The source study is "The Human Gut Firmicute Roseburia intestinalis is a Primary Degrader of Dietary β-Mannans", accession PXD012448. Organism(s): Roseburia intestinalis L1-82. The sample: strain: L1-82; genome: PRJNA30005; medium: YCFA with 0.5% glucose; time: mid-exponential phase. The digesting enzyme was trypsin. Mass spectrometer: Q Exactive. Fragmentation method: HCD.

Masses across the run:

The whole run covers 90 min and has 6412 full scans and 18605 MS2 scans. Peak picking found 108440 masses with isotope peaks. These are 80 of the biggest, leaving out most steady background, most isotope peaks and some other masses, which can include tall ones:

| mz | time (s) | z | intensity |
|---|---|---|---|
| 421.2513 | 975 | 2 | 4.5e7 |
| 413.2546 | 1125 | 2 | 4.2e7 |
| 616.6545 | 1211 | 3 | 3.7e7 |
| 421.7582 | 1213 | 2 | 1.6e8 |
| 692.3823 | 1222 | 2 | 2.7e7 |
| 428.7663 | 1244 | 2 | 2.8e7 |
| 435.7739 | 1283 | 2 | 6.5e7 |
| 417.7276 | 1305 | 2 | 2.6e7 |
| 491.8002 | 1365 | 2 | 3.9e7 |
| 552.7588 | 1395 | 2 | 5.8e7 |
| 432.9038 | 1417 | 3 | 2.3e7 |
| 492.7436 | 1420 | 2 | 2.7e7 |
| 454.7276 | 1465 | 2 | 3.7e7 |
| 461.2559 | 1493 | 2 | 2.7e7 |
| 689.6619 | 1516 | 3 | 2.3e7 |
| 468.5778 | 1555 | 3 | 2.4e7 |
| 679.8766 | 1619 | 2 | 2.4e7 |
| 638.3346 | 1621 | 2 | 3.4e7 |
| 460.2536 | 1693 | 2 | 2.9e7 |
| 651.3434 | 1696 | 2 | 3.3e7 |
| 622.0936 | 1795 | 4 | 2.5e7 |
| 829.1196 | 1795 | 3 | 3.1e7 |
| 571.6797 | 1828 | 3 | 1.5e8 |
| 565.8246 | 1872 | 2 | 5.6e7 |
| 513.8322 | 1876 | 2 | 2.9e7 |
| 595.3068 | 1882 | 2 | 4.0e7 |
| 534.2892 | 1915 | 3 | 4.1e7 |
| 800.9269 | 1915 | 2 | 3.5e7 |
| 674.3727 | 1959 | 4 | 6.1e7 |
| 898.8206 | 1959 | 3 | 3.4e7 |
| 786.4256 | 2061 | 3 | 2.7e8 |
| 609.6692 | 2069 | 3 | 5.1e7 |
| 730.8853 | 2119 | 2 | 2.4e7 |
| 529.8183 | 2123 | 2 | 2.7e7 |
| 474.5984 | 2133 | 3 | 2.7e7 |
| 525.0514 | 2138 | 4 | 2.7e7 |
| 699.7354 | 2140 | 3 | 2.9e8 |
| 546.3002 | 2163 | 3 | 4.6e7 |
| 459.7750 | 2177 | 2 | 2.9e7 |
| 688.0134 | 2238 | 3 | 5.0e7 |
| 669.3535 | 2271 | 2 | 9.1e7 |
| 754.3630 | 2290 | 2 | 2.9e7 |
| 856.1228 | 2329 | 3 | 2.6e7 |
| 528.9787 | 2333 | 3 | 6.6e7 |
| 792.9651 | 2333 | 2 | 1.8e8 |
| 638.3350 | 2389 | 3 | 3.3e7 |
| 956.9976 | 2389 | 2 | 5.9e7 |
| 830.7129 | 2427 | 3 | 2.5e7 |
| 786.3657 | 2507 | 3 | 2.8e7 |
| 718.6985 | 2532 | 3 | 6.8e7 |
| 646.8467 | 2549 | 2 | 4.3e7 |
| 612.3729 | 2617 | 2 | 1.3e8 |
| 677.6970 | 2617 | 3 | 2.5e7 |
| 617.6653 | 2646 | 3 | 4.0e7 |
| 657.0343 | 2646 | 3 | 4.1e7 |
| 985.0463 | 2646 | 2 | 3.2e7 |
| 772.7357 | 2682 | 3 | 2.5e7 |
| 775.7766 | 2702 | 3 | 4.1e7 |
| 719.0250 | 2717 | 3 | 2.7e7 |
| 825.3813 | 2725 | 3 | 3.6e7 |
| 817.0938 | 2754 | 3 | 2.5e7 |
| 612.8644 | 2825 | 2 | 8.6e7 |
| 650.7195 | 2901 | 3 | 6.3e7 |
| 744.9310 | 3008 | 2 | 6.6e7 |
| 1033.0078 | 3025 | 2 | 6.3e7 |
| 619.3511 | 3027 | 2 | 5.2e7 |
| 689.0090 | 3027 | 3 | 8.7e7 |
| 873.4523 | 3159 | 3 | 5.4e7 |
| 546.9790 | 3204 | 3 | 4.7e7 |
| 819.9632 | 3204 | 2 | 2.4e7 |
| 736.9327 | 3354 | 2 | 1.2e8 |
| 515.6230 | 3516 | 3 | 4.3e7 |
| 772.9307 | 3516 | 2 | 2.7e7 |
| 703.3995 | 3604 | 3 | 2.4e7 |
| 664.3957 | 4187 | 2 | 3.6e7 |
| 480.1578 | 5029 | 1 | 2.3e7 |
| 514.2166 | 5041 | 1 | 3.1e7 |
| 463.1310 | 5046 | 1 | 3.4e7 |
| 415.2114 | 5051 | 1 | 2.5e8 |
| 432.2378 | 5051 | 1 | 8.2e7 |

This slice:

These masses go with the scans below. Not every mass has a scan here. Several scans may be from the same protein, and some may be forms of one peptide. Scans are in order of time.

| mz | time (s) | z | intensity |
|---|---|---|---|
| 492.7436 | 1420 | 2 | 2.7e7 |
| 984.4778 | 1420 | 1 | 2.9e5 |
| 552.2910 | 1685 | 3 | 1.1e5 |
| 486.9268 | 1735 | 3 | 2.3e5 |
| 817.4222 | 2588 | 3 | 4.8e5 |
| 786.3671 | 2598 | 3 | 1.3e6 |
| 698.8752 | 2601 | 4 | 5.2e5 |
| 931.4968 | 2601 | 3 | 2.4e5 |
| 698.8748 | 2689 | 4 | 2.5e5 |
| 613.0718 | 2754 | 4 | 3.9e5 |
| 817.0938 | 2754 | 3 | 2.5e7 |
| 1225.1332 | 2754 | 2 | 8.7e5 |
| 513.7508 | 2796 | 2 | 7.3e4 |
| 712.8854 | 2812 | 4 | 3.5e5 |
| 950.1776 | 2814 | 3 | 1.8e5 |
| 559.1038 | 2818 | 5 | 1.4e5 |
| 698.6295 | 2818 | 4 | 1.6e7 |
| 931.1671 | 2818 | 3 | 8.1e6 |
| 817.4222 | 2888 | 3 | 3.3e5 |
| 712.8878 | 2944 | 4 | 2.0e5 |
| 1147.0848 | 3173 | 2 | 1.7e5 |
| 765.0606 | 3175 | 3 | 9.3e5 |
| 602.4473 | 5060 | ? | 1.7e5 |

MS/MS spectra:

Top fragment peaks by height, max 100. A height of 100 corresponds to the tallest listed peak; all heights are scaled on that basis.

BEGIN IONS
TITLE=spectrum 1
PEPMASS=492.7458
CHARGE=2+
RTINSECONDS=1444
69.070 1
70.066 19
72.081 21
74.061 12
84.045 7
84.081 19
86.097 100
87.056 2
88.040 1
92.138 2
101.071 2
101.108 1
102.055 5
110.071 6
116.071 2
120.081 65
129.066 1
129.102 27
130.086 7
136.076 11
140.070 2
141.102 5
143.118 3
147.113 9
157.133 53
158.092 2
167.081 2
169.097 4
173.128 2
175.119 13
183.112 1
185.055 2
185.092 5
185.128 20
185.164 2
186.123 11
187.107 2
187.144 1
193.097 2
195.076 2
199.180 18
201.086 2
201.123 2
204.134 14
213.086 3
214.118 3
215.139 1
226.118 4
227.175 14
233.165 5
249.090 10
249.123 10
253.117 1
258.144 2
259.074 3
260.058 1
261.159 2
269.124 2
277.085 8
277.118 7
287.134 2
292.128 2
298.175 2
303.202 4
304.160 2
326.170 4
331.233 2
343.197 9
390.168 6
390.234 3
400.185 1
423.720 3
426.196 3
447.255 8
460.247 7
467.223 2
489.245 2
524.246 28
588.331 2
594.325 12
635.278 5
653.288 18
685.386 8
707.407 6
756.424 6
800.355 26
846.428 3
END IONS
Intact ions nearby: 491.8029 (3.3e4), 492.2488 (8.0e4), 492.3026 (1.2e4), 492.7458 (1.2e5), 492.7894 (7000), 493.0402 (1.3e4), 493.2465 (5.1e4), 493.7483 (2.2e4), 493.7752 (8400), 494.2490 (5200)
Candidates:
1. ALFEGYER 99%
Peaks accounted for:
ion	m/z
immonium E-H2O	84.045
immonium L/I	86.097
immonium E	102.055
immonium F	120.081
immonium Y	136.076
a_2+	157.133
y_1-NH3+	158.092
y_1+	175.119
b_2+	185.128
internal LF-CO	233.165
internal FE-CO	249.123
internal LF	261.159
internal FE	277.118
y_2-NH3+	287.134
y_2+	304.160
y_3+	467.223
y_4+	524.246
y_5-H2O+	635.278
y_5+	653.288
y_6+	800.355
Another precursor seems to contribute: M(+15.99)ELFGSVGK (2+), giving y_1+ 147.113, y_2+ 204.134, b_2+ 277.085, y_3+ 303.202, b_3+ 390.168, y_4+ 390.234, y_5+ 447.255, y_6+ 594.325, y_7+ 707.407

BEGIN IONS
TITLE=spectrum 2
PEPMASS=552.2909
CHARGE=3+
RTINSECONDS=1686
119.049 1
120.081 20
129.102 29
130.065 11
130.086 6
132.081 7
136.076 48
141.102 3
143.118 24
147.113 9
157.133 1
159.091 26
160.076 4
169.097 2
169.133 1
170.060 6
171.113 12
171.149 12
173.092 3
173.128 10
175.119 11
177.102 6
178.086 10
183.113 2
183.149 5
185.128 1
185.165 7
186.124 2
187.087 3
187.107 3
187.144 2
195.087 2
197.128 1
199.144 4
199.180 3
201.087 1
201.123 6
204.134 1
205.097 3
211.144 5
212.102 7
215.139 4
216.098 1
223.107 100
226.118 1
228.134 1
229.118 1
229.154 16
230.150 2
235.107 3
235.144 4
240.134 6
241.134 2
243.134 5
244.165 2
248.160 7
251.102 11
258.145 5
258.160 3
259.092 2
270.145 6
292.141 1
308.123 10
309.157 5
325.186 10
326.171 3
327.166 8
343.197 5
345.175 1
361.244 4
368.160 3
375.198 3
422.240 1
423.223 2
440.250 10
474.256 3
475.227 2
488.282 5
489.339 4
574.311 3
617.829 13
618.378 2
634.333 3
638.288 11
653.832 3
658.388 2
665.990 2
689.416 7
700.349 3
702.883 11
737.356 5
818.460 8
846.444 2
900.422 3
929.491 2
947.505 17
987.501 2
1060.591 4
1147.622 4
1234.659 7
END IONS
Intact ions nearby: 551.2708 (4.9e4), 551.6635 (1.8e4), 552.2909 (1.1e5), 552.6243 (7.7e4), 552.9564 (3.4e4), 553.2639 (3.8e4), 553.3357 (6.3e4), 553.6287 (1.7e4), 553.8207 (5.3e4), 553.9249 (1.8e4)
Candidates:
1. SYGISSIEEAEKITK 99%
Peaks accounted for:
ion	m/z
y_1-H2O+	129.102
y_1-NH3+	130.086
immonium Y	136.076
internal GI-CO	143.118
y_1+	147.113
internal GI	171.113
internal EA-CO	173.092
internal IS-CO	173.128
internal IS-H2O	183.113
internal IT-CO	187.144
internal IT-H2O	197.128
internal EA	201.087
internal IS	201.123
internal IT	215.139
a_2+	223.107
y_2-H2O+	230.150
internal EK-H2O	240.134
internal IE	243.134
y_2+	248.160
b_2+	251.102
internal EK	258.145
internal EE	259.092
b_3+	308.123
internal GISS	345.175
y_3+	361.244
y_8++	474.256
y_4+	489.339
y_10++	574.311
y_11++	617.829
y_5+	618.378
y_6+	689.416
y_13++	702.883
y_7+	818.460
y_8-H2O+	929.491
y_8+	947.505
y_9+	1060.591
y_10+	1147.622
y_11+	1234.659

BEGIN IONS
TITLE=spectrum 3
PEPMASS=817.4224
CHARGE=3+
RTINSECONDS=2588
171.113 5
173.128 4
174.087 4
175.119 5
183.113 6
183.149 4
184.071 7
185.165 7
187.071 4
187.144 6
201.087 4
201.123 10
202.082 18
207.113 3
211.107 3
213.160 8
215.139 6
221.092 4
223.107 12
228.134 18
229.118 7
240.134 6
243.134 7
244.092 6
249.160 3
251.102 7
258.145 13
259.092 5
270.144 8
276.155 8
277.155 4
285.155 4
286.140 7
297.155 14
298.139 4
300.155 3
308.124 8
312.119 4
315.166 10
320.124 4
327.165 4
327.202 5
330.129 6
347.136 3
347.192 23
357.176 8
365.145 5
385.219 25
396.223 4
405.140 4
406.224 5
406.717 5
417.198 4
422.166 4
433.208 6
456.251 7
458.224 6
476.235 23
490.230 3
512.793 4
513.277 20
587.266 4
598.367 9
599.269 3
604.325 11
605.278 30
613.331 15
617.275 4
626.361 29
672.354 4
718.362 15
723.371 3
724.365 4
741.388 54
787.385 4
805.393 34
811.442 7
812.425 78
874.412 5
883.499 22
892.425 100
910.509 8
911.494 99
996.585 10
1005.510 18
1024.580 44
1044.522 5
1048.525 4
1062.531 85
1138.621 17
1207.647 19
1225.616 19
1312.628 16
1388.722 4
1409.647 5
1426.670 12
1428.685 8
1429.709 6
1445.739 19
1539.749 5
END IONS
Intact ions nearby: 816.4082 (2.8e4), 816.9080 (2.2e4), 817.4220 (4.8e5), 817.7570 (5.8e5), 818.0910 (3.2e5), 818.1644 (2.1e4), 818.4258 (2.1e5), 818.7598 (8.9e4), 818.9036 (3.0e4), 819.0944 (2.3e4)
Candidates:
1. RIDQIN(+0.98)AVLNSYGISSIEEAEK 99%
Peaks accounted for:
ion	m/z
internal AV	171.113
internal IS-CO	173.128
internal NS-CO	174.087
internal IS-H2O	183.113
internal NS-H2O	184.071
internal VL-CO	185.165
internal N(+0.98)A	187.071
internal EA	201.087
internal IS	201.123
internal NS	202.082
internal VL	213.160
internal IE-CO	215.139
internal YG	221.092
internal SY-CO	223.107
internal LN	228.134
internal ID	229.118
internal IE	243.134
internal DQ	244.092
internal SY	251.102
y_2-H2O+	258.145
internal EE	259.092
y_2+	276.155
internal N(+0.98)AV	286.140
internal LNS-H2O	297.155
internal IN(+0.98)A	300.155
internal SYG	308.124
internal EEA-H2O	312.119
internal LNS	315.166
internal VLN	327.202
internal EEA	330.129
internal NSY-H2O	347.136
y_3+	347.192
internal IDQ	357.176
internal NSY	365.145
b_3+	385.219
b_7++	406.717
internal SSIE	417.198
internal NSYG	422.166
b_8++	456.251
y_4-H2O+	458.224
y_4+	476.235
b_9++	512.793
b_4+	513.277
y_5-H2O+	587.266
a_5+	598.367
b_11-H2O++	604.325
y_5+	605.278
b_11++	613.331
b_5+	626.361
y_6+	718.362
b_13++	723.371
b_6-NH3+	724.365
b_6+	741.388
y_7-H2O+	787.385
y_7+	805.393
b_7+	812.425
y_8-H2O+	874.412
a_8+	883.499
y_8+	892.425
b_8+	911.494
a_9+	996.585
y_9+	1005.510
b_9+	1024.580
y_10-H2O+	1044.522
y_10+	1062.531
b_10+	1138.621
b_11-H2O+	1207.647
precursor++	1225.616
y_12+	1312.628
b_12+	1388.722
y_13-NH3+	1409.647
y_13+	1426.670
b_13+	1445.739
y_14+	1539.749

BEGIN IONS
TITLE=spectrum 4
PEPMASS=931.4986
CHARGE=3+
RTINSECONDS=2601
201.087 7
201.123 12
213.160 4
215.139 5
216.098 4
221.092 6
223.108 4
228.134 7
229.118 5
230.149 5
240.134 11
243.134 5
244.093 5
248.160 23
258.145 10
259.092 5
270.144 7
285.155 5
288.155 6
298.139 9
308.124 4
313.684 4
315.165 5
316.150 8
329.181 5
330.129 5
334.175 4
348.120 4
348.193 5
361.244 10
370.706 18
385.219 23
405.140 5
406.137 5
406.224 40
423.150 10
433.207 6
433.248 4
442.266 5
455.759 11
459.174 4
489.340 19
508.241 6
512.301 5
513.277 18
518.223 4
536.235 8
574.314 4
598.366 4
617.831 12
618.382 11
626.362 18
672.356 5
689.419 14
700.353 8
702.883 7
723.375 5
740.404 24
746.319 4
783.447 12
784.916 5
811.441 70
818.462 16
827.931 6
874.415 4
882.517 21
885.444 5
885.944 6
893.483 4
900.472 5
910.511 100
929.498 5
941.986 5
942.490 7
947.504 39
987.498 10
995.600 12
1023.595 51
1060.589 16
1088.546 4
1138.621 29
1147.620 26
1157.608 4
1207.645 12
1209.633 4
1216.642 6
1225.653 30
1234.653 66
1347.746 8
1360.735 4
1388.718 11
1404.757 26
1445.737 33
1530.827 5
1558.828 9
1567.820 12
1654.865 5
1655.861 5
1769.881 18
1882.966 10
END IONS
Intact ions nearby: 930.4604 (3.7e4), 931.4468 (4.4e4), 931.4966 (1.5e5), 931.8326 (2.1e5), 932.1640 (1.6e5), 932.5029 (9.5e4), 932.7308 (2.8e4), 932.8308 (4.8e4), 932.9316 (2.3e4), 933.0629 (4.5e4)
Compared with scan 3, the neutral mass is about 342.23 Da heavier. Recurring here: scan 3's b_3+, b_4+, b_5+, b_10+, b_12+, b_13+ and b_13++. Moved by the same mass: that scan's y_2+ to 618.382 (y_5+ here), y_3+ to 689.419 (y_6+ here), y_4+ to 818.462 (y_7+ here), y_5+ to 947.504 (y_8+ here), y_6+ to 1060.589 (y_9+ here).
Candidates:
1. RIDQINAVLN(+0.98)SYGISSIEEAEKITK 99%
Peaks accounted for:
ion	m/z
internal EA	201.087
internal IS	201.123
internal VL	213.160
internal IT	215.139
internal DQ-CO	216.098
internal YG	221.092
internal IN	228.134
internal ID	229.118
y_2-H2O+	230.149
internal EK-H2O	240.134
internal IE	243.134
internal DQ	244.093
y_2+	248.160
internal EK	258.145
internal EE	259.092
internal ISS-H2O	270.144
internal NAV	285.155
internal ISS	288.155
internal LN(+0.98)S-H2O	298.139
internal SYG	308.124
b_5++	313.684
internal LN(+0.98)S	316.150
internal AEK	329.181
internal EEA	330.129
internal YGI	334.175
y_3+	361.244
b_6++	370.706
b_3+	385.219
b_7++	406.224
internal N(+0.98)SYG	423.150
internal AEKI	442.266
b_8++	455.759
internal EEAE	459.174
y_4+	489.340
b_9++	512.301
b_4+	513.277
y_10++	574.314
a_5+	598.366
y_11++	617.831
y_5+	618.382
b_5+	626.362
y_6+	689.419
y_13++	702.883
b_13++	723.375
b_6+	740.404
a_7+	783.447
b_7+	811.441
y_7+	818.462
y_15++	827.931
a_8+	882.517
y_16++	885.444
y_16++ isotope	885.944
b_8-NH3+	893.483
b_8+	910.511
y_8-H2O+	929.498
y_17++	941.986
y_17++ isotope	942.490
y_8+	947.504
a_9+	995.600
b_9+	1023.595
y_9+	1060.589
b_10+	1138.621
y_10+	1147.620
b_11-H2O+	1207.645
b_11+	1225.653
y_11+	1234.653
y_12+	1347.746
b_12+	1388.718
y_13+	1404.757
b_13+	1445.737
a_14+	1530.827
b_14+	1558.828
y_14+	1567.820
y_15+	1654.865
y_15+ isotope	1655.861
y_16+	1769.881
y_17+	1882.966

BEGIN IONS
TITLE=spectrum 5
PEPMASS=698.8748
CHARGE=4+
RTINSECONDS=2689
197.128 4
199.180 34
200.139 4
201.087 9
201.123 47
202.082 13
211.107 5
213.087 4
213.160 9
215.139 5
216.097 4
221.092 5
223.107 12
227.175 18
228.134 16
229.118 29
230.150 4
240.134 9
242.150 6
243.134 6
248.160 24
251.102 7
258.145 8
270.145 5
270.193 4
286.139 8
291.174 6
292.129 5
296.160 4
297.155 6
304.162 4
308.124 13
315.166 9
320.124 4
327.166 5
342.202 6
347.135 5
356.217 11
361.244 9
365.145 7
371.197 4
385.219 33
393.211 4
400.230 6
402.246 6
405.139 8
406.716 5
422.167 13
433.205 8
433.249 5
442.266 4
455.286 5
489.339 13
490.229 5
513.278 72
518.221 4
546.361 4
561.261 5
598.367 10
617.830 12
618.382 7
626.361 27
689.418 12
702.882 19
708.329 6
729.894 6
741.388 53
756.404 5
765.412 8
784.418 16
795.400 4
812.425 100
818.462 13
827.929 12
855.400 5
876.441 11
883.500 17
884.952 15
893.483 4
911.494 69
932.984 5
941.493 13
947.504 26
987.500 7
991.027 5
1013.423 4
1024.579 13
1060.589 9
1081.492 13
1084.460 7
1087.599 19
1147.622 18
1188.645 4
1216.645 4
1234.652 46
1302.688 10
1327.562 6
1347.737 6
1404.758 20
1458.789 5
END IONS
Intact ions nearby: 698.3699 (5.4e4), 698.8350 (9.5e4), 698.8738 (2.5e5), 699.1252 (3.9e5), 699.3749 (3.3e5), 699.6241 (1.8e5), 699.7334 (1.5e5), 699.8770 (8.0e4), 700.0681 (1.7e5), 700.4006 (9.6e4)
Same neutral mass as scan 4, at another charge. A modification may sit on another residue here, which would move the fragments between the two sites. Recurring here: that scan's y_9+, y_10+, y_11+, y_11++, y_12+, y_13+, y_13++ and y_15++.
Candidates:
1. RIDQIN(+0.98)AVLNSYGISSIEEAEKITK 99%
Peaks accounted for:
ion	m/z
internal IT-H2O	197.128
internal LN-CO	200.139
internal EA	201.087
internal IS	201.123
internal NS	202.082
internal VL	213.160
internal IT	215.139
internal YG	221.092
internal SY-CO	223.107
internal LN	228.134
internal ID	229.118
y_2-H2O+	230.150
internal EK-H2O	240.134
internal QI	242.150
internal IE	243.134
y_2+	248.160
internal SY	251.102
internal EK	258.145
b_2+	270.193
internal N(+0.98)AV	286.139
internal LNS-H2O	297.155
internal SYG	308.124
internal LNS	315.166
internal NSY-H2O	347.135
y_3+	361.244
internal NSY	365.145
b_6++	371.197
b_3+	385.219
b_7++	406.716
internal NSYG	422.167
internal AEKI	442.266
y_4+	489.339
b_4+	513.278
a_5+	598.367
y_11++	617.830
y_5+	618.382
b_5+	626.361
y_6+	689.418
y_13++	702.882
b_6+	741.388
y_14++	784.418
b_7-NH3+	795.400
b_7+	812.425
y_7+	818.462
y_15++	827.929
y_16-NH3++	876.441
a_8+	883.500
y_16++	884.952
b_8-H2O+	893.483
b_8+	911.494
y_17-NH3++	932.984
y_17++	941.493
y_8+	947.504
y_18++	991.027
b_9+	1024.579
y_9+	1060.589
y_10+	1147.622
y_11-H2O+	1216.645
y_11+	1234.652
y_12+	1347.737
y_13+	1404.758

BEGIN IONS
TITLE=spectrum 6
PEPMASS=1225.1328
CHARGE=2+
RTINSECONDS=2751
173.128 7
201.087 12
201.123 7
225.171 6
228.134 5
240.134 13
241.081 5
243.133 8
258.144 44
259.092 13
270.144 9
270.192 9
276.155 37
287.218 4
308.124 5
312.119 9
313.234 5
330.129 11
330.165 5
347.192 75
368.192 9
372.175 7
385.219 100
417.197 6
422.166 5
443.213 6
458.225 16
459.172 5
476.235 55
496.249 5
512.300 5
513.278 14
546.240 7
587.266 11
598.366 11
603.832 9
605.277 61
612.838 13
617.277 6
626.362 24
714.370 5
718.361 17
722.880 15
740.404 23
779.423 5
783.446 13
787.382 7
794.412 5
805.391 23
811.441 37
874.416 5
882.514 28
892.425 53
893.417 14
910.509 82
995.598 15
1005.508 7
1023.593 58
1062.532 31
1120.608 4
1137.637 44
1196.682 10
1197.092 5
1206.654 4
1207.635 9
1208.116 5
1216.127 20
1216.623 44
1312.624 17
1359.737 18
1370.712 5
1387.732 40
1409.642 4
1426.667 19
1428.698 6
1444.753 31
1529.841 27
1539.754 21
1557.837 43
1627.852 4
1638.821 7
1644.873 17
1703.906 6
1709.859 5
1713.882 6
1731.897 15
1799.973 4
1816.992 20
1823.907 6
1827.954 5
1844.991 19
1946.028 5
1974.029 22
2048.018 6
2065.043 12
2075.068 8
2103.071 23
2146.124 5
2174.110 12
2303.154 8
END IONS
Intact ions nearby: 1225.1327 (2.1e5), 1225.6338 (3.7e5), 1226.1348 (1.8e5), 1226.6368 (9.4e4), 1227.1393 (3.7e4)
Relative to scan 3, the neutral mass is about 0.99 Da lighter. Shared peaks include that scan's y_6+, y_7+, y_8+, y_9+, y_10+, y_12+, y_13+ and y_14+. Moved by the same mass: scan 3's b_6+ to 740.404, b_7+ to 811.441, b_8+ to 910.509, b_9+ to 1023.593, b_10+ to 1137.637.
Candidates:
1. RIDQINAVLNSYGISSIEEAEK 99%
Peaks accounted for:
ion	m/z
internal IS-CO	173.128
internal EA	201.087
internal IS	201.123
internal IN	228.134
internal EE-H2O	241.081
internal IE	243.133
y_2-H2O+	258.144
internal EE	259.092
b_2+	270.192
y_2+	276.155
internal SYG	308.124
internal EEA-H2O	312.119
internal EEA	330.129
y_3-NH3+	330.165
y_3+	347.192
b_3-NH3+	368.192
internal IEE	372.175
b_3+	385.219
internal SSIE	417.197
internal NSYG	422.166
internal IEEA	443.213
y_4-H2O+	458.225
internal EEAE	459.172
y_4+	476.235
b_4-NH3+	496.249
b_4+	513.278
y_5-H2O+	587.266
a_5+	598.366
b_11-H2O++	603.832
y_5+	605.277
b_11++	612.838
b_5+	626.362
b_13-NH3++	714.370
y_6+	718.361
b_13++	722.880
b_6+	740.404
b_14++	779.423
a_7+	783.446
y_7-H2O+	787.382
b_7-NH3+	794.412
y_7+	805.391
b_7+	811.441
y_8-H2O+	874.416
a_8+	882.514
y_8+	892.425
b_8+	910.509
a_9+	995.598
y_9+	1005.508
b_9+	1023.593
y_10+	1062.532
b_10-NH3+	1120.608
b_10+	1137.637
b_11-H2O+	1206.654
b_11-NH3+	1207.635
precursor-H2O++	1216.127
precursor-NH3++	1216.623
y_12+	1312.624
a_12+	1359.737
b_12-NH3+	1370.712
b_12+	1387.732
y_13-NH3+	1409.642
y_13+	1426.667
b_13+	1444.753
a_14+	1529.841
y_14+	1539.754
b_14+	1557.837
b_15-NH3+	1627.852
y_15+	1638.821
b_15+	1644.873
a_16+	1703.906
y_16+	1709.859
b_16-H2O+	1713.882
b_16+	1731.897
a_17+	1816.992
y_17+	1823.907
b_17-NH3+	1827.954
b_17+	1844.991
a_18+	1946.028
b_18+	1974.029
y_19-NH3+	2048.018
y_19+	2065.043
a_19+	2075.068
b_19+	2103.071
a_20+	2146.124
b_20+	2174.110
b_21+	2303.154

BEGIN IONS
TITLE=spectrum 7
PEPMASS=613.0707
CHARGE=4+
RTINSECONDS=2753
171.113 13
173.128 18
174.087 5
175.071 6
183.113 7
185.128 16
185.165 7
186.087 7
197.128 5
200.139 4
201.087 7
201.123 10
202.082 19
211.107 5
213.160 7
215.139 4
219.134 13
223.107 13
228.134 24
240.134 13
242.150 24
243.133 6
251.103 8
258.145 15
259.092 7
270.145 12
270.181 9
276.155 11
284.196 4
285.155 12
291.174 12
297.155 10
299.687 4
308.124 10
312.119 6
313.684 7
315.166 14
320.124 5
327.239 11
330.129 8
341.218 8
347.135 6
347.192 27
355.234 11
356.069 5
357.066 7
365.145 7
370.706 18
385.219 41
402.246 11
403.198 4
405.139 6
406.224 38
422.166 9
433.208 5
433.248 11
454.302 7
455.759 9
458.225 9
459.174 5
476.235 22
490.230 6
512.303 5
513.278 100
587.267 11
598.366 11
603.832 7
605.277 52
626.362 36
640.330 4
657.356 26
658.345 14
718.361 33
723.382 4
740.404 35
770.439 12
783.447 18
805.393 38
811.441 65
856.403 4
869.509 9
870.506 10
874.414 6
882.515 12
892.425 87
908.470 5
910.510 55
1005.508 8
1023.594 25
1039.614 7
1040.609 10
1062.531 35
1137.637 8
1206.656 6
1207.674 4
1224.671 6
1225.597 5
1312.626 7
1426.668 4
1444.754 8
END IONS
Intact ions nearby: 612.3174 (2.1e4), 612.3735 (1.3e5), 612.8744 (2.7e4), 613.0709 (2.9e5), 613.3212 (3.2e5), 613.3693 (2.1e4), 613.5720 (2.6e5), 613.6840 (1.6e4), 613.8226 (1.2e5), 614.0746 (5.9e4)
The same neutral mass as scan 6, at another charge and at about the same time. The peaks in common include scan 6's y_5+, y_6+, y_7+, y_8+, y_9+, y_10+, y_12+ and y_13+.
Candidates:
1. RIDQINAVLNSYGISSIEEAEK 99%
Peaks accounted for:
ion	m/z
internal AV	171.113
internal IS-CO	173.128
internal NS-CO	174.087
internal SS	175.071
internal IS-H2O	183.113
internal VL-CO	185.165
internal NA	186.087
internal IN-CO	200.139
internal EA	201.087
internal IS	201.123
internal NS	202.082
internal VL	213.160
internal IE-CO	215.139
internal SY-CO	223.107
internal IN	228.134
internal IE	243.133
internal SY	251.103
y_2-H2O+	258.145
internal EE	259.092
y_2+	276.155
internal AVL	284.196
internal NAV	285.155
internal LNS-H2O	297.155
internal SYG	308.124
internal EEA-H2O	312.119
b_5++	313.684
internal LNS	315.166
internal EEA	330.129
internal NSY-H2O	347.135
y_3+	347.192
internal NSY	365.145
b_6++	370.706
b_3+	385.219
y_7++	403.198
b_7++	406.224
internal NSYG	422.166
b_8++	455.759
y_4-H2O+	458.225
internal EEAE	459.174
y_4+	476.235
b_9++	512.303
b_4+	513.278
y_5-H2O+	587.267
a_5+	598.366
b_11-H2O++	603.832
y_5+	605.277
b_5+	626.362
y_6+	718.361
b_6-NH3+	723.382
b_6+	740.404
a_7+	783.447
y_7+	805.393
b_7+	811.441
y_8-H2O+	874.414
a_8+	882.515
y_8+	892.425
b_8+	910.510
y_9+	1005.508
b_9+	1023.594
y_10+	1062.531
b_10+	1137.637
b_11-H2O+	1206.656
b_11+	1224.671
y_11+	1225.597
y_12+	1312.626
y_13+	1426.668
b_13+	1444.754
Another precursor seems to contribute: AIGLVIPELNGK (2+), giving b_2+ 185.128, b_3+ 242.150, b_4+ 355.234, b_5+ 454.302, y_6+ 657.356, y_7+ 770.439, y_8+ 869.509, y_10+ 1039.614

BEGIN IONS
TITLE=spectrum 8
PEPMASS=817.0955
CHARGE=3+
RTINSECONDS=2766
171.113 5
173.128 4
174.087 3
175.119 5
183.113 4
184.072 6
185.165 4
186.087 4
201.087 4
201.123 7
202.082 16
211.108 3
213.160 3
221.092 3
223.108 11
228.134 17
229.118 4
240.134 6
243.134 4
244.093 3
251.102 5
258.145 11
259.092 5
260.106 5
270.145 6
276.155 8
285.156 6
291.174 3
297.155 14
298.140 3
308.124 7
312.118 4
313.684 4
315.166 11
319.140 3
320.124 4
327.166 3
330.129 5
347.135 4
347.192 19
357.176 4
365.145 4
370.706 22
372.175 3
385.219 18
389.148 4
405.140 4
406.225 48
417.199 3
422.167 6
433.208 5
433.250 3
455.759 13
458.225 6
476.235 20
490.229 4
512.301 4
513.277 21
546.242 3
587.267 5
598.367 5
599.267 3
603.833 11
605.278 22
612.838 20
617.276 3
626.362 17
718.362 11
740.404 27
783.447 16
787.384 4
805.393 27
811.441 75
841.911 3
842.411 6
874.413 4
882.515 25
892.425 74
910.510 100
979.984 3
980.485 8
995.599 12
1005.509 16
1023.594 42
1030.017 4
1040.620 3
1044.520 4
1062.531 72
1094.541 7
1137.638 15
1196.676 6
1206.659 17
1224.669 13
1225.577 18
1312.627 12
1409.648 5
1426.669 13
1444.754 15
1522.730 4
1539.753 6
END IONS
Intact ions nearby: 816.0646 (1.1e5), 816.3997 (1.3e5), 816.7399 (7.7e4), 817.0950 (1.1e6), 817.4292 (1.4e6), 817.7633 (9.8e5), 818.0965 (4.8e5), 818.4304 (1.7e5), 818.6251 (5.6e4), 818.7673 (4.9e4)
Same neutral mass as scan 7, at another charge and at about the same time. Shared peaks include scan 7's y_5+, y_6+, y_7+, y_8+, y_9+, y_10+, y_12+ and y_13+.
Candidates:
1. RIDQINAVLNSYGISSIEEAEK 99%
Peaks accounted for:
ion	m/z
internal AV	171.113
internal IS-CO	173.128
internal NS-CO	174.087
internal IS-H2O	183.113
internal NS-H2O	184.072
internal VL-CO	185.165
internal NA	186.087
internal EA	201.087
internal IS	201.123
internal NS	202.082
internal VL	213.160
internal YG	221.092
internal SY-CO	223.108
internal IN	228.134
internal ID	229.118
internal IE	243.134
internal DQ	244.093
internal SY	251.102
y_2-H2O+	258.145
internal EE	259.092
y_2+	276.155
internal NAV	285.156
internal LNS-H2O	297.155
internal SYG	308.124
internal EEA-H2O	312.118
b_5++	313.684
internal LNS	315.166
internal EEA	330.129
internal NSY-H2O	347.135
y_3+	347.192
internal IDQ	357.176
internal NSY	365.145
b_6++	370.706
internal IEE	372.175
b_3+	385.219
b_7++	406.225
internal SSIE	417.199
internal NSYG	422.167
b_8++	455.759
y_4-H2O+	458.225
y_4+	476.235
b_9++	512.301
b_4+	513.277
y_5-H2O+	587.267
a_5+	598.367
b_11-H2O++	603.833
y_5+	605.278
b_11++	612.838
b_5+	626.362
y_6+	718.362
b_6+	740.404
a_7+	783.447
y_7-H2O+	787.384
y_7+	805.393
b_7+	811.441
y_8-H2O+	874.413
a_8+	882.515
y_8+	892.425
b_8+	910.510
a_9+	995.599
y_9+	1005.509
b_9+	1023.594
y_10-H2O+	1044.520
y_10+	1062.531
b_10+	1137.638
a_11+	1196.676
b_11-H2O+	1206.659
b_11+	1224.669
y_12+	1312.627
y_13-NH3+	1409.648
y_13+	1426.669
b_13+	1444.754
y_14-NH3+	1522.730
y_14+	1539.753

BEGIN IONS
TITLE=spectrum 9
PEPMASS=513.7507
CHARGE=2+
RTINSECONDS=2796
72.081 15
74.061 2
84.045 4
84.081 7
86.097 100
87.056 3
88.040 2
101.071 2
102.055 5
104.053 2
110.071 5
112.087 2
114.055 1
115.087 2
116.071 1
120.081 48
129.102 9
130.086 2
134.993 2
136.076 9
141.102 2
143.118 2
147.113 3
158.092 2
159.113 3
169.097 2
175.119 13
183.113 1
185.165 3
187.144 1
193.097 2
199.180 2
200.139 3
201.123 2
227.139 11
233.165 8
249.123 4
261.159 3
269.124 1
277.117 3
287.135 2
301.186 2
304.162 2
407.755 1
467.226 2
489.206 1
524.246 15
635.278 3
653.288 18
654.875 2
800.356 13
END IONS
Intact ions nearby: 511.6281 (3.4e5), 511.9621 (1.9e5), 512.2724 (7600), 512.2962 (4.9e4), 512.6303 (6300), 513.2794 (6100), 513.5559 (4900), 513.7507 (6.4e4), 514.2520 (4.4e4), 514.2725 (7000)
Against scan 1, the neutral mass is about 42.01 Da heavier. Shared peaks include that scan's y_1+, y_2+, y_3+, y_4+, y_5+ and y_6+. Shifted by that mass: scan 1's b_2+ to 227.139.
Candidates:
1. (+42.01)-ALFEGYER 99%
Peaks accounted for:
ion	m/z
immonium E-H2O	84.045
immonium L/I	86.097
immonium E	102.055
immonium R-NH3	112.087
b_1+	114.055
immonium F	120.081
immonium Y	136.076
y_1-NH3+	158.092
y_1+	175.119
b_2+	227.139
internal LF-CO	233.165
internal FE-CO	249.123
internal LF	261.159
internal FE	277.117
y_2-NH3+	287.135
y_2+	304.162
y_3+	467.226
y_4+	524.246
y_5-H2O+	635.278
y_5+	653.288
y_6+	800.356

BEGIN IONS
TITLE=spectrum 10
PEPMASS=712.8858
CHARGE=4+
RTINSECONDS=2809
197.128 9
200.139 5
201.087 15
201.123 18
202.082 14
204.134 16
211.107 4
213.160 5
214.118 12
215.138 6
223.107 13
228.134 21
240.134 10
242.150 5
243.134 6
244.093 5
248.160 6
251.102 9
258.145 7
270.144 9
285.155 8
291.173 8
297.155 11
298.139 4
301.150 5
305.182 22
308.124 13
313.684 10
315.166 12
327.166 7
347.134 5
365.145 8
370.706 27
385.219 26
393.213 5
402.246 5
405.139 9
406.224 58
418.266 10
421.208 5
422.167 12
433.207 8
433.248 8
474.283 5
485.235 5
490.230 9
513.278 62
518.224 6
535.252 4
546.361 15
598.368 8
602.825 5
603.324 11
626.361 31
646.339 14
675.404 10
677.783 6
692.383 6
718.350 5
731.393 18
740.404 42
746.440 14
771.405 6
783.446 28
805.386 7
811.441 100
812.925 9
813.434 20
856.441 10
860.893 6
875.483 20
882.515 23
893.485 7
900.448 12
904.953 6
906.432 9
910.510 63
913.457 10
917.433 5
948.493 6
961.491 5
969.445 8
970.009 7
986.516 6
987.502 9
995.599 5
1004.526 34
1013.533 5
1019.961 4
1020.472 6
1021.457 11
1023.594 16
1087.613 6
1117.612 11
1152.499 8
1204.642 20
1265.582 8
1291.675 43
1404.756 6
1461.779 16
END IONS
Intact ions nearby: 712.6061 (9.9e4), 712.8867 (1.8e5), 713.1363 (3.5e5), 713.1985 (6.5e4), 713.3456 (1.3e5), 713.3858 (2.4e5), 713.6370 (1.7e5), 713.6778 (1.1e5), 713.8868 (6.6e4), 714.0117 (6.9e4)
Candidates: no peptide assigned

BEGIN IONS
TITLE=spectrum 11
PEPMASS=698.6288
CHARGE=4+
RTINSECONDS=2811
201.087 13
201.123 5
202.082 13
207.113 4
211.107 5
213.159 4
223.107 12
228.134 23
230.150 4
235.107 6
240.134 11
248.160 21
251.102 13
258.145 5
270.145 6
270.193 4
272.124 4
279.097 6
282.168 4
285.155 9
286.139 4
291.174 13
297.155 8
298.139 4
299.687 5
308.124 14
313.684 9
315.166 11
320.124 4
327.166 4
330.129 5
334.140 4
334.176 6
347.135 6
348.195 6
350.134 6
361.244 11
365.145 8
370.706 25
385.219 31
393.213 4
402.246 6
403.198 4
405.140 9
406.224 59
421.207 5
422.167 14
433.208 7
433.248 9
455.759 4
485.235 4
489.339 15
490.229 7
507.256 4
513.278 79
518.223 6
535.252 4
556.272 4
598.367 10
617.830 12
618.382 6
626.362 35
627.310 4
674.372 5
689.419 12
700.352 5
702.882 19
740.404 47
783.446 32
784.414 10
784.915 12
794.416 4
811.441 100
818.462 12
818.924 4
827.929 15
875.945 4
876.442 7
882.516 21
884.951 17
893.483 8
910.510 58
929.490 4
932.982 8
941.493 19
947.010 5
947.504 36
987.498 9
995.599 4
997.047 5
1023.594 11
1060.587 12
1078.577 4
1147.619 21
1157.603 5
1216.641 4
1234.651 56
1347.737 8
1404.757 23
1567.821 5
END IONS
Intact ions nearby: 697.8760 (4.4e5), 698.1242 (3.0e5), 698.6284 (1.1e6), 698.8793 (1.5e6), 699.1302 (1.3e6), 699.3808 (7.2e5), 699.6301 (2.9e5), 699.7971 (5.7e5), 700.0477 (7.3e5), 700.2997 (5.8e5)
Relative to scan 5, this peptide measures about 0.98 Da lighter. Recurring here: scan 5's y_11++, y_12+, y_13+, y_13++, y_14++, y_15++, y_16++ and y_17++. Shifted by that mass, divided by the ion's charge: that scan's b_6+ to 740.404, b_6++ to 370.706, b_7+ to 811.441, b_7++ to 406.224, b_8+ to 910.510.
Candidates:
1. RIDQINAVLNSYGISSIEEAEKITK 99%
Peaks accounted for:
ion	m/z
internal EA	201.087
internal IS	201.123
internal NS	202.082
internal VL	213.159
internal SY-CO	223.107
internal IN	228.134
y_2-H2O+	230.150
internal EK-H2O	240.134
y_2+	248.160
internal SY	251.102
internal EK	258.145
b_2+	270.193
internal NAV	285.155
internal LNS-H2O	297.155
internal SYG	308.124
b_5++	313.684
internal LNS	315.166
internal EEA	330.129
internal YGI	334.176
internal NSY-H2O	347.135
y_3+	361.244
internal NSY	365.145
b_6++	370.706
b_3+	385.219
b_7++	406.224
internal SYGI	421.207
internal NSYG	422.167
b_8++	455.759
y_4+	489.339
b_4+	513.278
a_5+	598.367
y_11++	617.830
y_5+	618.382
b_5+	626.362
y_12++	674.372
y_6+	689.419
y_13++	702.882
b_6+	740.404
a_7+	783.446
y_14++	784.414
y_14++ isotope	784.915
b_7-NH3+	794.416
b_7+	811.441
y_7+	818.462
y_15-H2O++	818.924
y_15++	827.929
y_16-H2O++	875.945
y_16-NH3++	876.442
a_8+	882.516
y_16++	884.951
b_8-NH3+	893.483
b_8+	910.510
y_8-H2O+	929.490
y_17-NH3++	932.982
y_17++	941.493
y_8+	947.504
a_9+	995.599
b_9+	1023.594
y_9+	1060.587
y_10+	1147.619
y_11-H2O+	1216.641
y_11+	1234.651
y_12+	1347.737
y_13+	1404.757
y_14+	1567.821

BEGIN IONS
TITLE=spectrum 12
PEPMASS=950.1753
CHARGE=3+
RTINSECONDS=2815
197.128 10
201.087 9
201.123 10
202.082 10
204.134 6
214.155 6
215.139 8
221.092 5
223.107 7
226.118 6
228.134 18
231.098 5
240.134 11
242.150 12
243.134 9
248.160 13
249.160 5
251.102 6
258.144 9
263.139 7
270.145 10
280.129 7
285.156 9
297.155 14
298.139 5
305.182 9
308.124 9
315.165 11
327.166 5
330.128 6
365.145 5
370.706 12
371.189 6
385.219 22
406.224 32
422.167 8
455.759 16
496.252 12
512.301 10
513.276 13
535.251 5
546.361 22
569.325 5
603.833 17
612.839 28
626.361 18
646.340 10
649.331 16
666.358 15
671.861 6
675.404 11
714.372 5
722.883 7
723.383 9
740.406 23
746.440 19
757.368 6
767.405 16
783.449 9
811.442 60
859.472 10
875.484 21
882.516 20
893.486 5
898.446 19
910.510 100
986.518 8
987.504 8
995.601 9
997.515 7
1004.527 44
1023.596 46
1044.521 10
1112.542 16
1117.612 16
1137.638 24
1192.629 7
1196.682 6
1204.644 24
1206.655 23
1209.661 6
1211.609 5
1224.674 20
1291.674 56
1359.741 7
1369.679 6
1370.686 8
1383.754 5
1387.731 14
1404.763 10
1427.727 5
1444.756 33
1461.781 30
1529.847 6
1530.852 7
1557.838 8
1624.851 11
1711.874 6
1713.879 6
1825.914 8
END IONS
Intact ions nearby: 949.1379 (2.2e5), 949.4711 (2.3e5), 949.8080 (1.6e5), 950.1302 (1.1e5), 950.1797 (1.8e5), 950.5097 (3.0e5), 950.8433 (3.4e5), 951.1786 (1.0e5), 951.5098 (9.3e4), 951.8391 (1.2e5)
Relative to scan 11, this peptide measures about 57.02 Da heavier. Shared peaks include scan 11's b_6+, b_6++, b_7+, b_7++, b_8+, b_8++, b_9+ and y_2+. Moved by the same mass: that scan's y_4+ to 546.361, y_5+ to 675.404, y_6+ to 746.440, y_7+ to 875.484, y_8+ to 1004.527.
Candidates:
1. RIDQINAVLNSYGISSIEEAEK(+57.02)ITK 50%
2. RIDQINAVLNSYGISSIEEAEKITK(+57.02) 20%
Peaks accounted for (top candidate):
ion	m/z
internal IT-H2O	197.128
internal EA	201.087
internal IS	201.123
internal NS	202.082
internal QI-CO	214.155
internal IT	215.139
internal YG	221.092
internal SY-CO	223.107
internal IN	228.134
internal GIS-H2O	240.134
internal QI	242.150
internal IE	243.134
y_2+	248.160
internal SY	251.102
internal GIS	258.144
internal NAV	285.156
internal EK(+57.02)-H2O	297.155
internal SYG	308.124
internal EK(+57.02)	315.165
internal EEA	330.128
internal NSY	365.145
b_6++	370.706
b_3+	385.219
b_7++	406.224
internal NSYG	422.167
b_8++	455.759
b_4-NH3+	496.252
b_9++	512.301
b_4+	513.276
y_4+	546.361
b_10++	569.325
b_11-H2O++	603.833
b_11++	612.839
b_5+	626.361
y_11++	646.340
y_5+	675.404
b_13-NH3++	714.372
b_13++	722.883
b_6-NH3+	723.383
b_6+	740.406
y_6+	746.440
a_7+	783.449
b_7+	811.442
y_7+	875.484
a_8+	882.516
b_8-NH3+	893.486
b_8+	910.510
y_8-H2O+	986.518
a_9+	995.601
y_8+	1004.527
b_9+	1023.596
y_9+	1117.612
b_10+	1137.638
a_11+	1196.682
y_10+	1204.644
b_11-H2O+	1206.655
b_11+	1224.674
y_11+	1291.674
a_12+	1359.741
b_12+	1387.731
y_12+	1404.763
b_13-NH3+	1427.727
b_13+	1444.756
y_13+	1461.781
a_14+	1529.847
a_14+ isotope	1530.852
b_14+	1557.838
y_14+	1624.851
y_15+	1711.874
b_16-H2O+	1713.879
y_16+	1825.914

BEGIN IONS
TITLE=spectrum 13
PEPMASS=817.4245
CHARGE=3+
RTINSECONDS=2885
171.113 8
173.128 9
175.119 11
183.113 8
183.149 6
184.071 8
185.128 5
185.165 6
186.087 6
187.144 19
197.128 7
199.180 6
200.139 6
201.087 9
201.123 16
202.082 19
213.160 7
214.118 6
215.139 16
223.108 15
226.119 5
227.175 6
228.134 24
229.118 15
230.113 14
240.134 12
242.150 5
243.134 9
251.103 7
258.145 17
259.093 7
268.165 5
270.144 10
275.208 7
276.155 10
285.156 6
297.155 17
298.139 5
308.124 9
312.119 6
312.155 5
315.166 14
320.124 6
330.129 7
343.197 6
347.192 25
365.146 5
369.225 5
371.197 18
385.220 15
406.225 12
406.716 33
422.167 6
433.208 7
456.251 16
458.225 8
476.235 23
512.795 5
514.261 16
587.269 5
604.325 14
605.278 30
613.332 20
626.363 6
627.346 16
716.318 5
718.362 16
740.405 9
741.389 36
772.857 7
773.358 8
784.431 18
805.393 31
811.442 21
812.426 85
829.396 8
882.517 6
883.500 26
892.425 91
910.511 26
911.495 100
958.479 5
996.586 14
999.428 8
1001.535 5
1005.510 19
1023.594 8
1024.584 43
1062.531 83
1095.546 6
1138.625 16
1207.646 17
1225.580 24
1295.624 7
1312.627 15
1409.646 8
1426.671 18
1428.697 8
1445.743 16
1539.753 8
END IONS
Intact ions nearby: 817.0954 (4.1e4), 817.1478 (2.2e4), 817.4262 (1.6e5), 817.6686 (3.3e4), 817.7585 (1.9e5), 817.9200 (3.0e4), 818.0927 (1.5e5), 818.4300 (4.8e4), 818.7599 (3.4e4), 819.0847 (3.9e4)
Same precursor as scan 3, but 5 min later. A modification may sit on another residue here, which would move the fragments between the two sites. Shared peaks include that scan's y_6+, y_7+, y_8+, y_9+, y_10+, y_12+, y_13+ and y_14+.
Candidates:
1. RIDQ(+0.98)INAVLNSYGISSIEEAEK 95%
2. RIDQIN(+0.98)AVLNSYGISSIEEAEK 5%
Peaks accounted for (top candidate):
ion	m/z
internal AV	171.113
internal IS-CO	173.128
internal IS-H2O	183.113
internal NS-H2O	184.071
internal VL-CO	185.165
internal NA	186.087
internal IN-CO	200.139
internal EA	201.087
internal IS	201.123
internal NS	202.082
internal VL	213.160
internal Q(+0.98)I-CO	215.139
internal SY-CO	223.108
internal IN	228.134
internal ID	229.118
internal Q(+0.98)I	243.134
internal SY	251.103
y_2-H2O+	258.145
internal EE	259.093
y_2+	276.155
internal NAV	285.156
internal LNS-H2O	297.155
internal SYG	308.124
internal EEA-H2O	312.119
internal LNS	315.166
internal EEA	330.129
y_3+	347.192
internal NSY	365.146
b_6++	371.197
b_3+	385.220
b_7++	406.716
internal NSYG	422.167
b_8++	456.251
y_4-H2O+	458.225
y_4+	476.235
b_9++	512.795
b_4+	514.261
y_5-H2O+	587.269
b_11-H2O++	604.325
y_5+	605.278
b_11++	613.332
b_5+	627.346
y_6+	718.362
b_6+	741.389
a_7+	784.431
y_7+	805.393
b_7+	812.426
a_8+	883.500
y_8+	892.425
b_8+	911.495
a_9+	996.586
y_9+	1005.510
b_9+	1024.584
y_10+	1062.531
b_10+	1138.625
b_11-H2O+	1207.646
y_12+	1312.627
y_13-NH3+	1409.646
y_13+	1426.671
b_13+	1445.743
y_14+	1539.753

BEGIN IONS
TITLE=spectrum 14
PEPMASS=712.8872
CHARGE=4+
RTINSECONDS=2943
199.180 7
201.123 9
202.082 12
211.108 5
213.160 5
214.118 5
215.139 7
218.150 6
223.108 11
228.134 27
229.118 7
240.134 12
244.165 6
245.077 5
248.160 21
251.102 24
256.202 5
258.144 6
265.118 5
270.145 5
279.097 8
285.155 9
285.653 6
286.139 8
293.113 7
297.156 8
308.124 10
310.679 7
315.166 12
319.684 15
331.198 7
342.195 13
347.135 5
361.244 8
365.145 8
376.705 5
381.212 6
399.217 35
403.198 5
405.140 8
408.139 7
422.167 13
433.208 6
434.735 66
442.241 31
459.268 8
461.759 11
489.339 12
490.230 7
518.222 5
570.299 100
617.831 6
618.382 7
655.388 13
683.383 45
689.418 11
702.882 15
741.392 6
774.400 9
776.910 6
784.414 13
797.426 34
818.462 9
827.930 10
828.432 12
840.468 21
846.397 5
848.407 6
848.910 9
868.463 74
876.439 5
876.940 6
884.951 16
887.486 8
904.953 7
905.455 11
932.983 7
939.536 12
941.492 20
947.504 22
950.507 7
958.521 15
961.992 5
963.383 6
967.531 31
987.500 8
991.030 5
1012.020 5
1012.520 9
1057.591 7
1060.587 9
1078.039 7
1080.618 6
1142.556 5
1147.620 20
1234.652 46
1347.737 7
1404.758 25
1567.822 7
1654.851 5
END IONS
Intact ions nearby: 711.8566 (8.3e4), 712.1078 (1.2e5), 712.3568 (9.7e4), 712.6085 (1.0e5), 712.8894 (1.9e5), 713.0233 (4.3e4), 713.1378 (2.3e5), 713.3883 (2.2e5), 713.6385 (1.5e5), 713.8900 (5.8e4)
Compared with scan 11, the neutral mass is about 57.03 Da heavier. Recurring here: that scan's y_12+, y_13+, y_13++, y_14+, y_14++, y_15++, y_16++ and y_17++. Shifted by that mass, divided by the ion's charge: scan 11's b_4+ to 570.299, b_5+ to 683.383, b_5++ to 342.195, b_6+ to 797.426, b_6++ to 399.217.
Candidates:
1. (+57.02)-RIDQINAVLNSYGISSIEEAEKITK 60%
2. RID(+57.02)QINAVLNSYGISSIEEAEKITK 10%
Peaks accounted for (top candidate):
ion	m/z
internal IS	201.123
internal NS	202.082
internal VL	213.160
internal IT	215.139
internal SY-CO	223.108
internal IN	228.134
internal ID	229.118
internal EK-H2O	240.134
y_2+	248.160
internal SY	251.102
internal EK	258.144
internal NAV	285.155
b_4++	285.653
internal LNS-H2O	297.156
internal SYG	308.124
internal LNS	315.166
b_5++	342.195
internal NSY-H2O	347.135
y_3+	361.244
internal NSY	365.145
b_6++	399.217
internal NSYG	422.167
b_7++	434.735
b_3+	442.241
y_4+	489.339
b_4+	570.299
y_11++	617.831
y_5+	618.382
a_5+	655.388
b_5+	683.383
y_6+	689.418
y_13++	702.882
y_14++	784.414
b_6+	797.426
y_7+	818.462
y_15++	827.930
y_15++ isotope	828.432
a_7+	840.468
b_7+	868.463
y_16-NH3++	876.439
y_16-NH3++ isotope	876.940
y_16++	884.951
y_17-NH3++	932.983
a_8+	939.536
y_17++	941.492
y_8+	947.504
b_8-NH3+	950.507
b_8+	967.531
y_18++	991.030
y_9+	1060.587
b_9+	1080.618
y_10+	1147.620
y_11+	1234.652
y_12+	1347.737
y_13+	1404.758
y_14+	1567.822
y_15+	1654.851

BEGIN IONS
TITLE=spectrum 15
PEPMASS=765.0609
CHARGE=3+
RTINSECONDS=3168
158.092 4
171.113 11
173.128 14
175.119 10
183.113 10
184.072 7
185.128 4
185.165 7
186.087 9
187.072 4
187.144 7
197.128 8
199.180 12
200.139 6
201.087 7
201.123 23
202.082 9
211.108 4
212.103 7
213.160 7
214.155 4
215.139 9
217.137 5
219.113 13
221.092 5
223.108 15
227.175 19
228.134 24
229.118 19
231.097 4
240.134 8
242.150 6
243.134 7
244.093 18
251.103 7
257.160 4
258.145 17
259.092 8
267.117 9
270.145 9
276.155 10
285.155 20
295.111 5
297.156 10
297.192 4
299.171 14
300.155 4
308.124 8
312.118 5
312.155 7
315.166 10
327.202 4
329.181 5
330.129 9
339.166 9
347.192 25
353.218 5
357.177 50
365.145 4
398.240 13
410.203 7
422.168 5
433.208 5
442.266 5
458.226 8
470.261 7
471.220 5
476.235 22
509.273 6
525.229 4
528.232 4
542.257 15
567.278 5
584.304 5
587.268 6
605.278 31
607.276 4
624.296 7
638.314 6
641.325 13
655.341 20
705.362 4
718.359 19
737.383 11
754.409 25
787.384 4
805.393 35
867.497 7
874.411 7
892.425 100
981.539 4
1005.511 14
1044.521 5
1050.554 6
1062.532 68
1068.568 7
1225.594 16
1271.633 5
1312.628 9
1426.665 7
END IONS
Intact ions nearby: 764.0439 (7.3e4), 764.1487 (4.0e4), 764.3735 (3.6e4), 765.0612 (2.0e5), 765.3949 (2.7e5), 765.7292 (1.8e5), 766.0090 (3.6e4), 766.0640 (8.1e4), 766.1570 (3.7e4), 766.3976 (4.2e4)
Against scan 6, the neutral mass is about 156.09 Da lighter. Recurring here: that scan's y_5+, y_6+, y_7+, y_8+, y_9+, y_10+, y_12+ and y_13+. Shifted by that mass: that scan's b_5+ to 470.261 (b_4+ here), b_6+ to 584.304 (b_5+ here), b_7+ to 655.341 (b_6+ here), b_8+ to 754.409 (b_7+ here), b_9+ to 867.497 (b_8+ here).
Candidates:
1. IDQINAVLNSYGISSIEEAEK 99%
Peaks accounted for:
ion	m/z
internal NA-CO	158.092
internal AV	171.113
internal NS-H2O	184.072
internal VL-CO	185.165
internal NA	186.087
internal IN-CO	200.139
internal EA	201.087
a_2+	201.123
internal NS	202.082
b_2-H2O+	211.108
internal VL	213.160
internal QI-CO	214.155
internal IE-CO	215.139
internal YG	221.092
internal SY-CO	223.108
internal IN	228.134
b_2+	229.118
internal EE-CO	231.097
internal QI	242.150
internal IE	243.134
internal DQ	244.093
internal SY	251.103
y_2-H2O+	258.145
internal EE	259.092
y_2+	276.155
internal NAV	285.155
internal LNS-H2O	297.156
internal INA	299.171
internal SYG	308.124
internal EEA-H2O	312.118
internal LNS	315.166
internal VLN	327.202
a_3+	329.181
internal EEA	330.129
b_3-H2O+	339.166
y_3+	347.192
b_3+	357.177
internal NSY	365.145
internal INAV	398.240
internal NSYG	422.168
a_4+	442.266
y_4-H2O+	458.226
b_4+	470.261
internal DQIN	471.220
y_4+	476.235
b_5-NH3+	567.278
b_5+	584.304
y_5-H2O+	587.268
y_5+	605.278
b_6-NH3+	638.314
b_6+	655.341
y_6+	718.359
b_7-NH3+	737.383
b_7+	754.409
y_7-H2O+	787.384
y_7+	805.393
b_8+	867.497
y_8-H2O+	874.411
y_8+	892.425
b_9+	981.539
y_9+	1005.511
y_10-H2O+	1044.521
b_10-H2O+	1050.554
y_10+	1062.532
b_10+	1068.568
y_11+	1225.594
b_12-NH3+	1271.633
y_12+	1312.628
y_13+	1426.665

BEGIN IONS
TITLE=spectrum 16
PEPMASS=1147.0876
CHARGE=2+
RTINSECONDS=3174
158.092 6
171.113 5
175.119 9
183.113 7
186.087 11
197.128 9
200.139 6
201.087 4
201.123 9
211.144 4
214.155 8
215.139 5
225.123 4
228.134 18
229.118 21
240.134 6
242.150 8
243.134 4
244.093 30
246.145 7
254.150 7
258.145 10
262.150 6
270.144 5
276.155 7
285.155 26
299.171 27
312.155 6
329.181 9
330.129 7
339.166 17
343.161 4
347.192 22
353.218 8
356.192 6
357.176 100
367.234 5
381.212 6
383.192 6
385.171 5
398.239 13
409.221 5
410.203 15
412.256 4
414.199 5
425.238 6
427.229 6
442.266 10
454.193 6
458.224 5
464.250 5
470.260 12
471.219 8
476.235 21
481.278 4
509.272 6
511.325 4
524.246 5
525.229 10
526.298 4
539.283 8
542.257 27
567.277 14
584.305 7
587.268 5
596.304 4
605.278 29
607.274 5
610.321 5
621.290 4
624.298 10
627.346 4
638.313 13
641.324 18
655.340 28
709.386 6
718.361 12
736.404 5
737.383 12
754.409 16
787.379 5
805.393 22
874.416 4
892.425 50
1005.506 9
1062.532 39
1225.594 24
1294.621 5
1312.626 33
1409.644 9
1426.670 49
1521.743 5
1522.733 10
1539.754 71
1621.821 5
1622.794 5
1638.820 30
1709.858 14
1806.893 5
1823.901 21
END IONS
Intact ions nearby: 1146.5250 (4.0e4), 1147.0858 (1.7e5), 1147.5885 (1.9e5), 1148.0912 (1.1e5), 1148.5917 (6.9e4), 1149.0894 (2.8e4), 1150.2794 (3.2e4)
Same neutral mass as scan 15, at another charge and at about the same time. Shared peaks include scan 15's y_6+, y_7+, y_8+, y_9+, y_10+, y_11+, y_12+ and y_13+.
Candidates:
1. IDQINAVLNSYGISSIEEAEK 99%
Peaks accounted for:
ion	m/z
internal NA-CO	158.092
internal AV	171.113
internal NA	186.087
internal IN-CO	200.139
internal EA	201.087
a_2+	201.123
internal QI-CO	214.155
internal IE-CO	215.139
internal IE-H2O	225.123
internal IN	228.134
b_2+	229.118
internal QI	242.150
internal IE	243.134
internal DQ	244.093
y_2-H2O+	258.145
y_2+	276.155
internal NAV	285.155
internal INA	299.171
a_3+	329.181
internal EEA	330.129
b_3-H2O+	339.166
y_3+	347.192
internal QIN	356.192
b_3+	357.176
internal INAV	398.239
internal QINA	427.229
a_4+	442.266
y_4-H2O+	458.224
b_4+	470.260
internal DQIN	471.219
y_4+	476.235
b_5-NH3+	567.277
b_5+	584.305
y_5-H2O+	587.268
y_5+	605.278
a_6+	627.346
b_6-NH3+	638.313
b_6+	655.340
y_6+	718.361
b_7-H2O+	736.404
b_7-NH3+	737.383
b_7+	754.409
y_7-H2O+	787.379
y_7+	805.393
y_8-H2O+	874.416
y_8+	892.425
y_9+	1005.506
y_10+	1062.532
y_11+	1225.594
y_12-H2O+	1294.621
y_12+	1312.626
y_13-NH3+	1409.644
y_13+	1426.670
y_14-H2O+	1521.743
y_14-NH3+	1522.733
y_14+	1539.754
y_15+	1638.820
y_16+	1709.858
y_17+	1823.901

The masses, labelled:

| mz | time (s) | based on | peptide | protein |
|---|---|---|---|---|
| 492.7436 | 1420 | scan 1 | ALFEGYER | GGGtGRT protein (C7GFG3) |
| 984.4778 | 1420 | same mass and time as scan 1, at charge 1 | ALFEGYER | GGGtGRT protein (C7GFG3) |
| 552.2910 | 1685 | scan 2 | SYGISSIEEAEKITK | GGGtGRT protein (C7GFG3) |
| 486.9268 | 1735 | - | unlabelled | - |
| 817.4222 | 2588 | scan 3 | RIDQIN(+0.98)AVLNSYGISSIEEAEK | GGGtGRT protein (C7GFG3) |
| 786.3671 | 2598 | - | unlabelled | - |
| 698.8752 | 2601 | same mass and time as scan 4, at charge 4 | RIDQINAVLN(+0.98)SYGISSIEEAEKITK | GGGtGRT protein (C7GFG3) |
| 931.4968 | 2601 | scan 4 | RIDQINAVLN(+0.98)SYGISSIEEAEKITK | GGGtGRT protein (C7GFG3) |
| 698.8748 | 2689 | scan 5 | RIDQIN(+0.98)AVLNSYGISSIEEAEKITK | GGGtGRT protein (C7GFG3) |
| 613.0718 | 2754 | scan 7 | RIDQINAVLNSYGISSIEEAEK | GGGtGRT protein (C7GFG3) |
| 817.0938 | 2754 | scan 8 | RIDQINAVLNSYGISSIEEAEK | GGGtGRT protein (C7GFG3) |
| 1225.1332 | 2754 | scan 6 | RIDQINAVLNSYGISSIEEAEK | GGGtGRT protein (C7GFG3) |
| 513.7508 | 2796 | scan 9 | (+42.01)-ALFEGYER | GGGtGRT protein (C7GFG3) |
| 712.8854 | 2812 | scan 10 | unlabelled | - |
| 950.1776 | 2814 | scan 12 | RIDQINAVLNSYGISSIEEAEK(+57.02)ITK (uncertain) | GGGtGRT protein (C7GFG3), if the peptide is right |
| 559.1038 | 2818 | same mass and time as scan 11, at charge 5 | RIDQINAVLNSYGISSIEEAEKITK | GGGtGRT protein (C7GFG3) |
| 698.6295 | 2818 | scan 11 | RIDQINAVLNSYGISSIEEAEKITK | GGGtGRT protein (C7GFG3) |
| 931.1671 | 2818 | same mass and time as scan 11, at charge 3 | RIDQINAVLNSYGISSIEEAEKITK | GGGtGRT protein (C7GFG3) |
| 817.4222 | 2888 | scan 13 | RIDQ(+0.98)INAVLNSYGISSIEEAEK (site uncertain) | GGGtGRT protein (C7GFG3) |
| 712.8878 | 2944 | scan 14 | (+57.02)-RIDQINAVLNSYGISSIEEAEKITK (uncertain) | GGGtGRT protein (C7GFG3), if the peptide is right |
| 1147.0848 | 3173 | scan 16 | IDQINAVLNSYGISSIEEAEK | GGGtGRT protein (C7GFG3) |
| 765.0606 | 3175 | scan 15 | IDQINAVLNSYGISSIEEAEK | GGGtGRT protein (C7GFG3) |
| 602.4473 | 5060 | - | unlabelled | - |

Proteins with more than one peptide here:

- Scans 1, 2, 3, 4, 5, 6, 7, 8, 9, 11, 13, 15 and 16: 5 peptides of GGGtGRT protein (RIL182_01792, C7GFG3). These scans cover residues 2-34 of its 336 residues. Scans 12 and 14 may belong here too.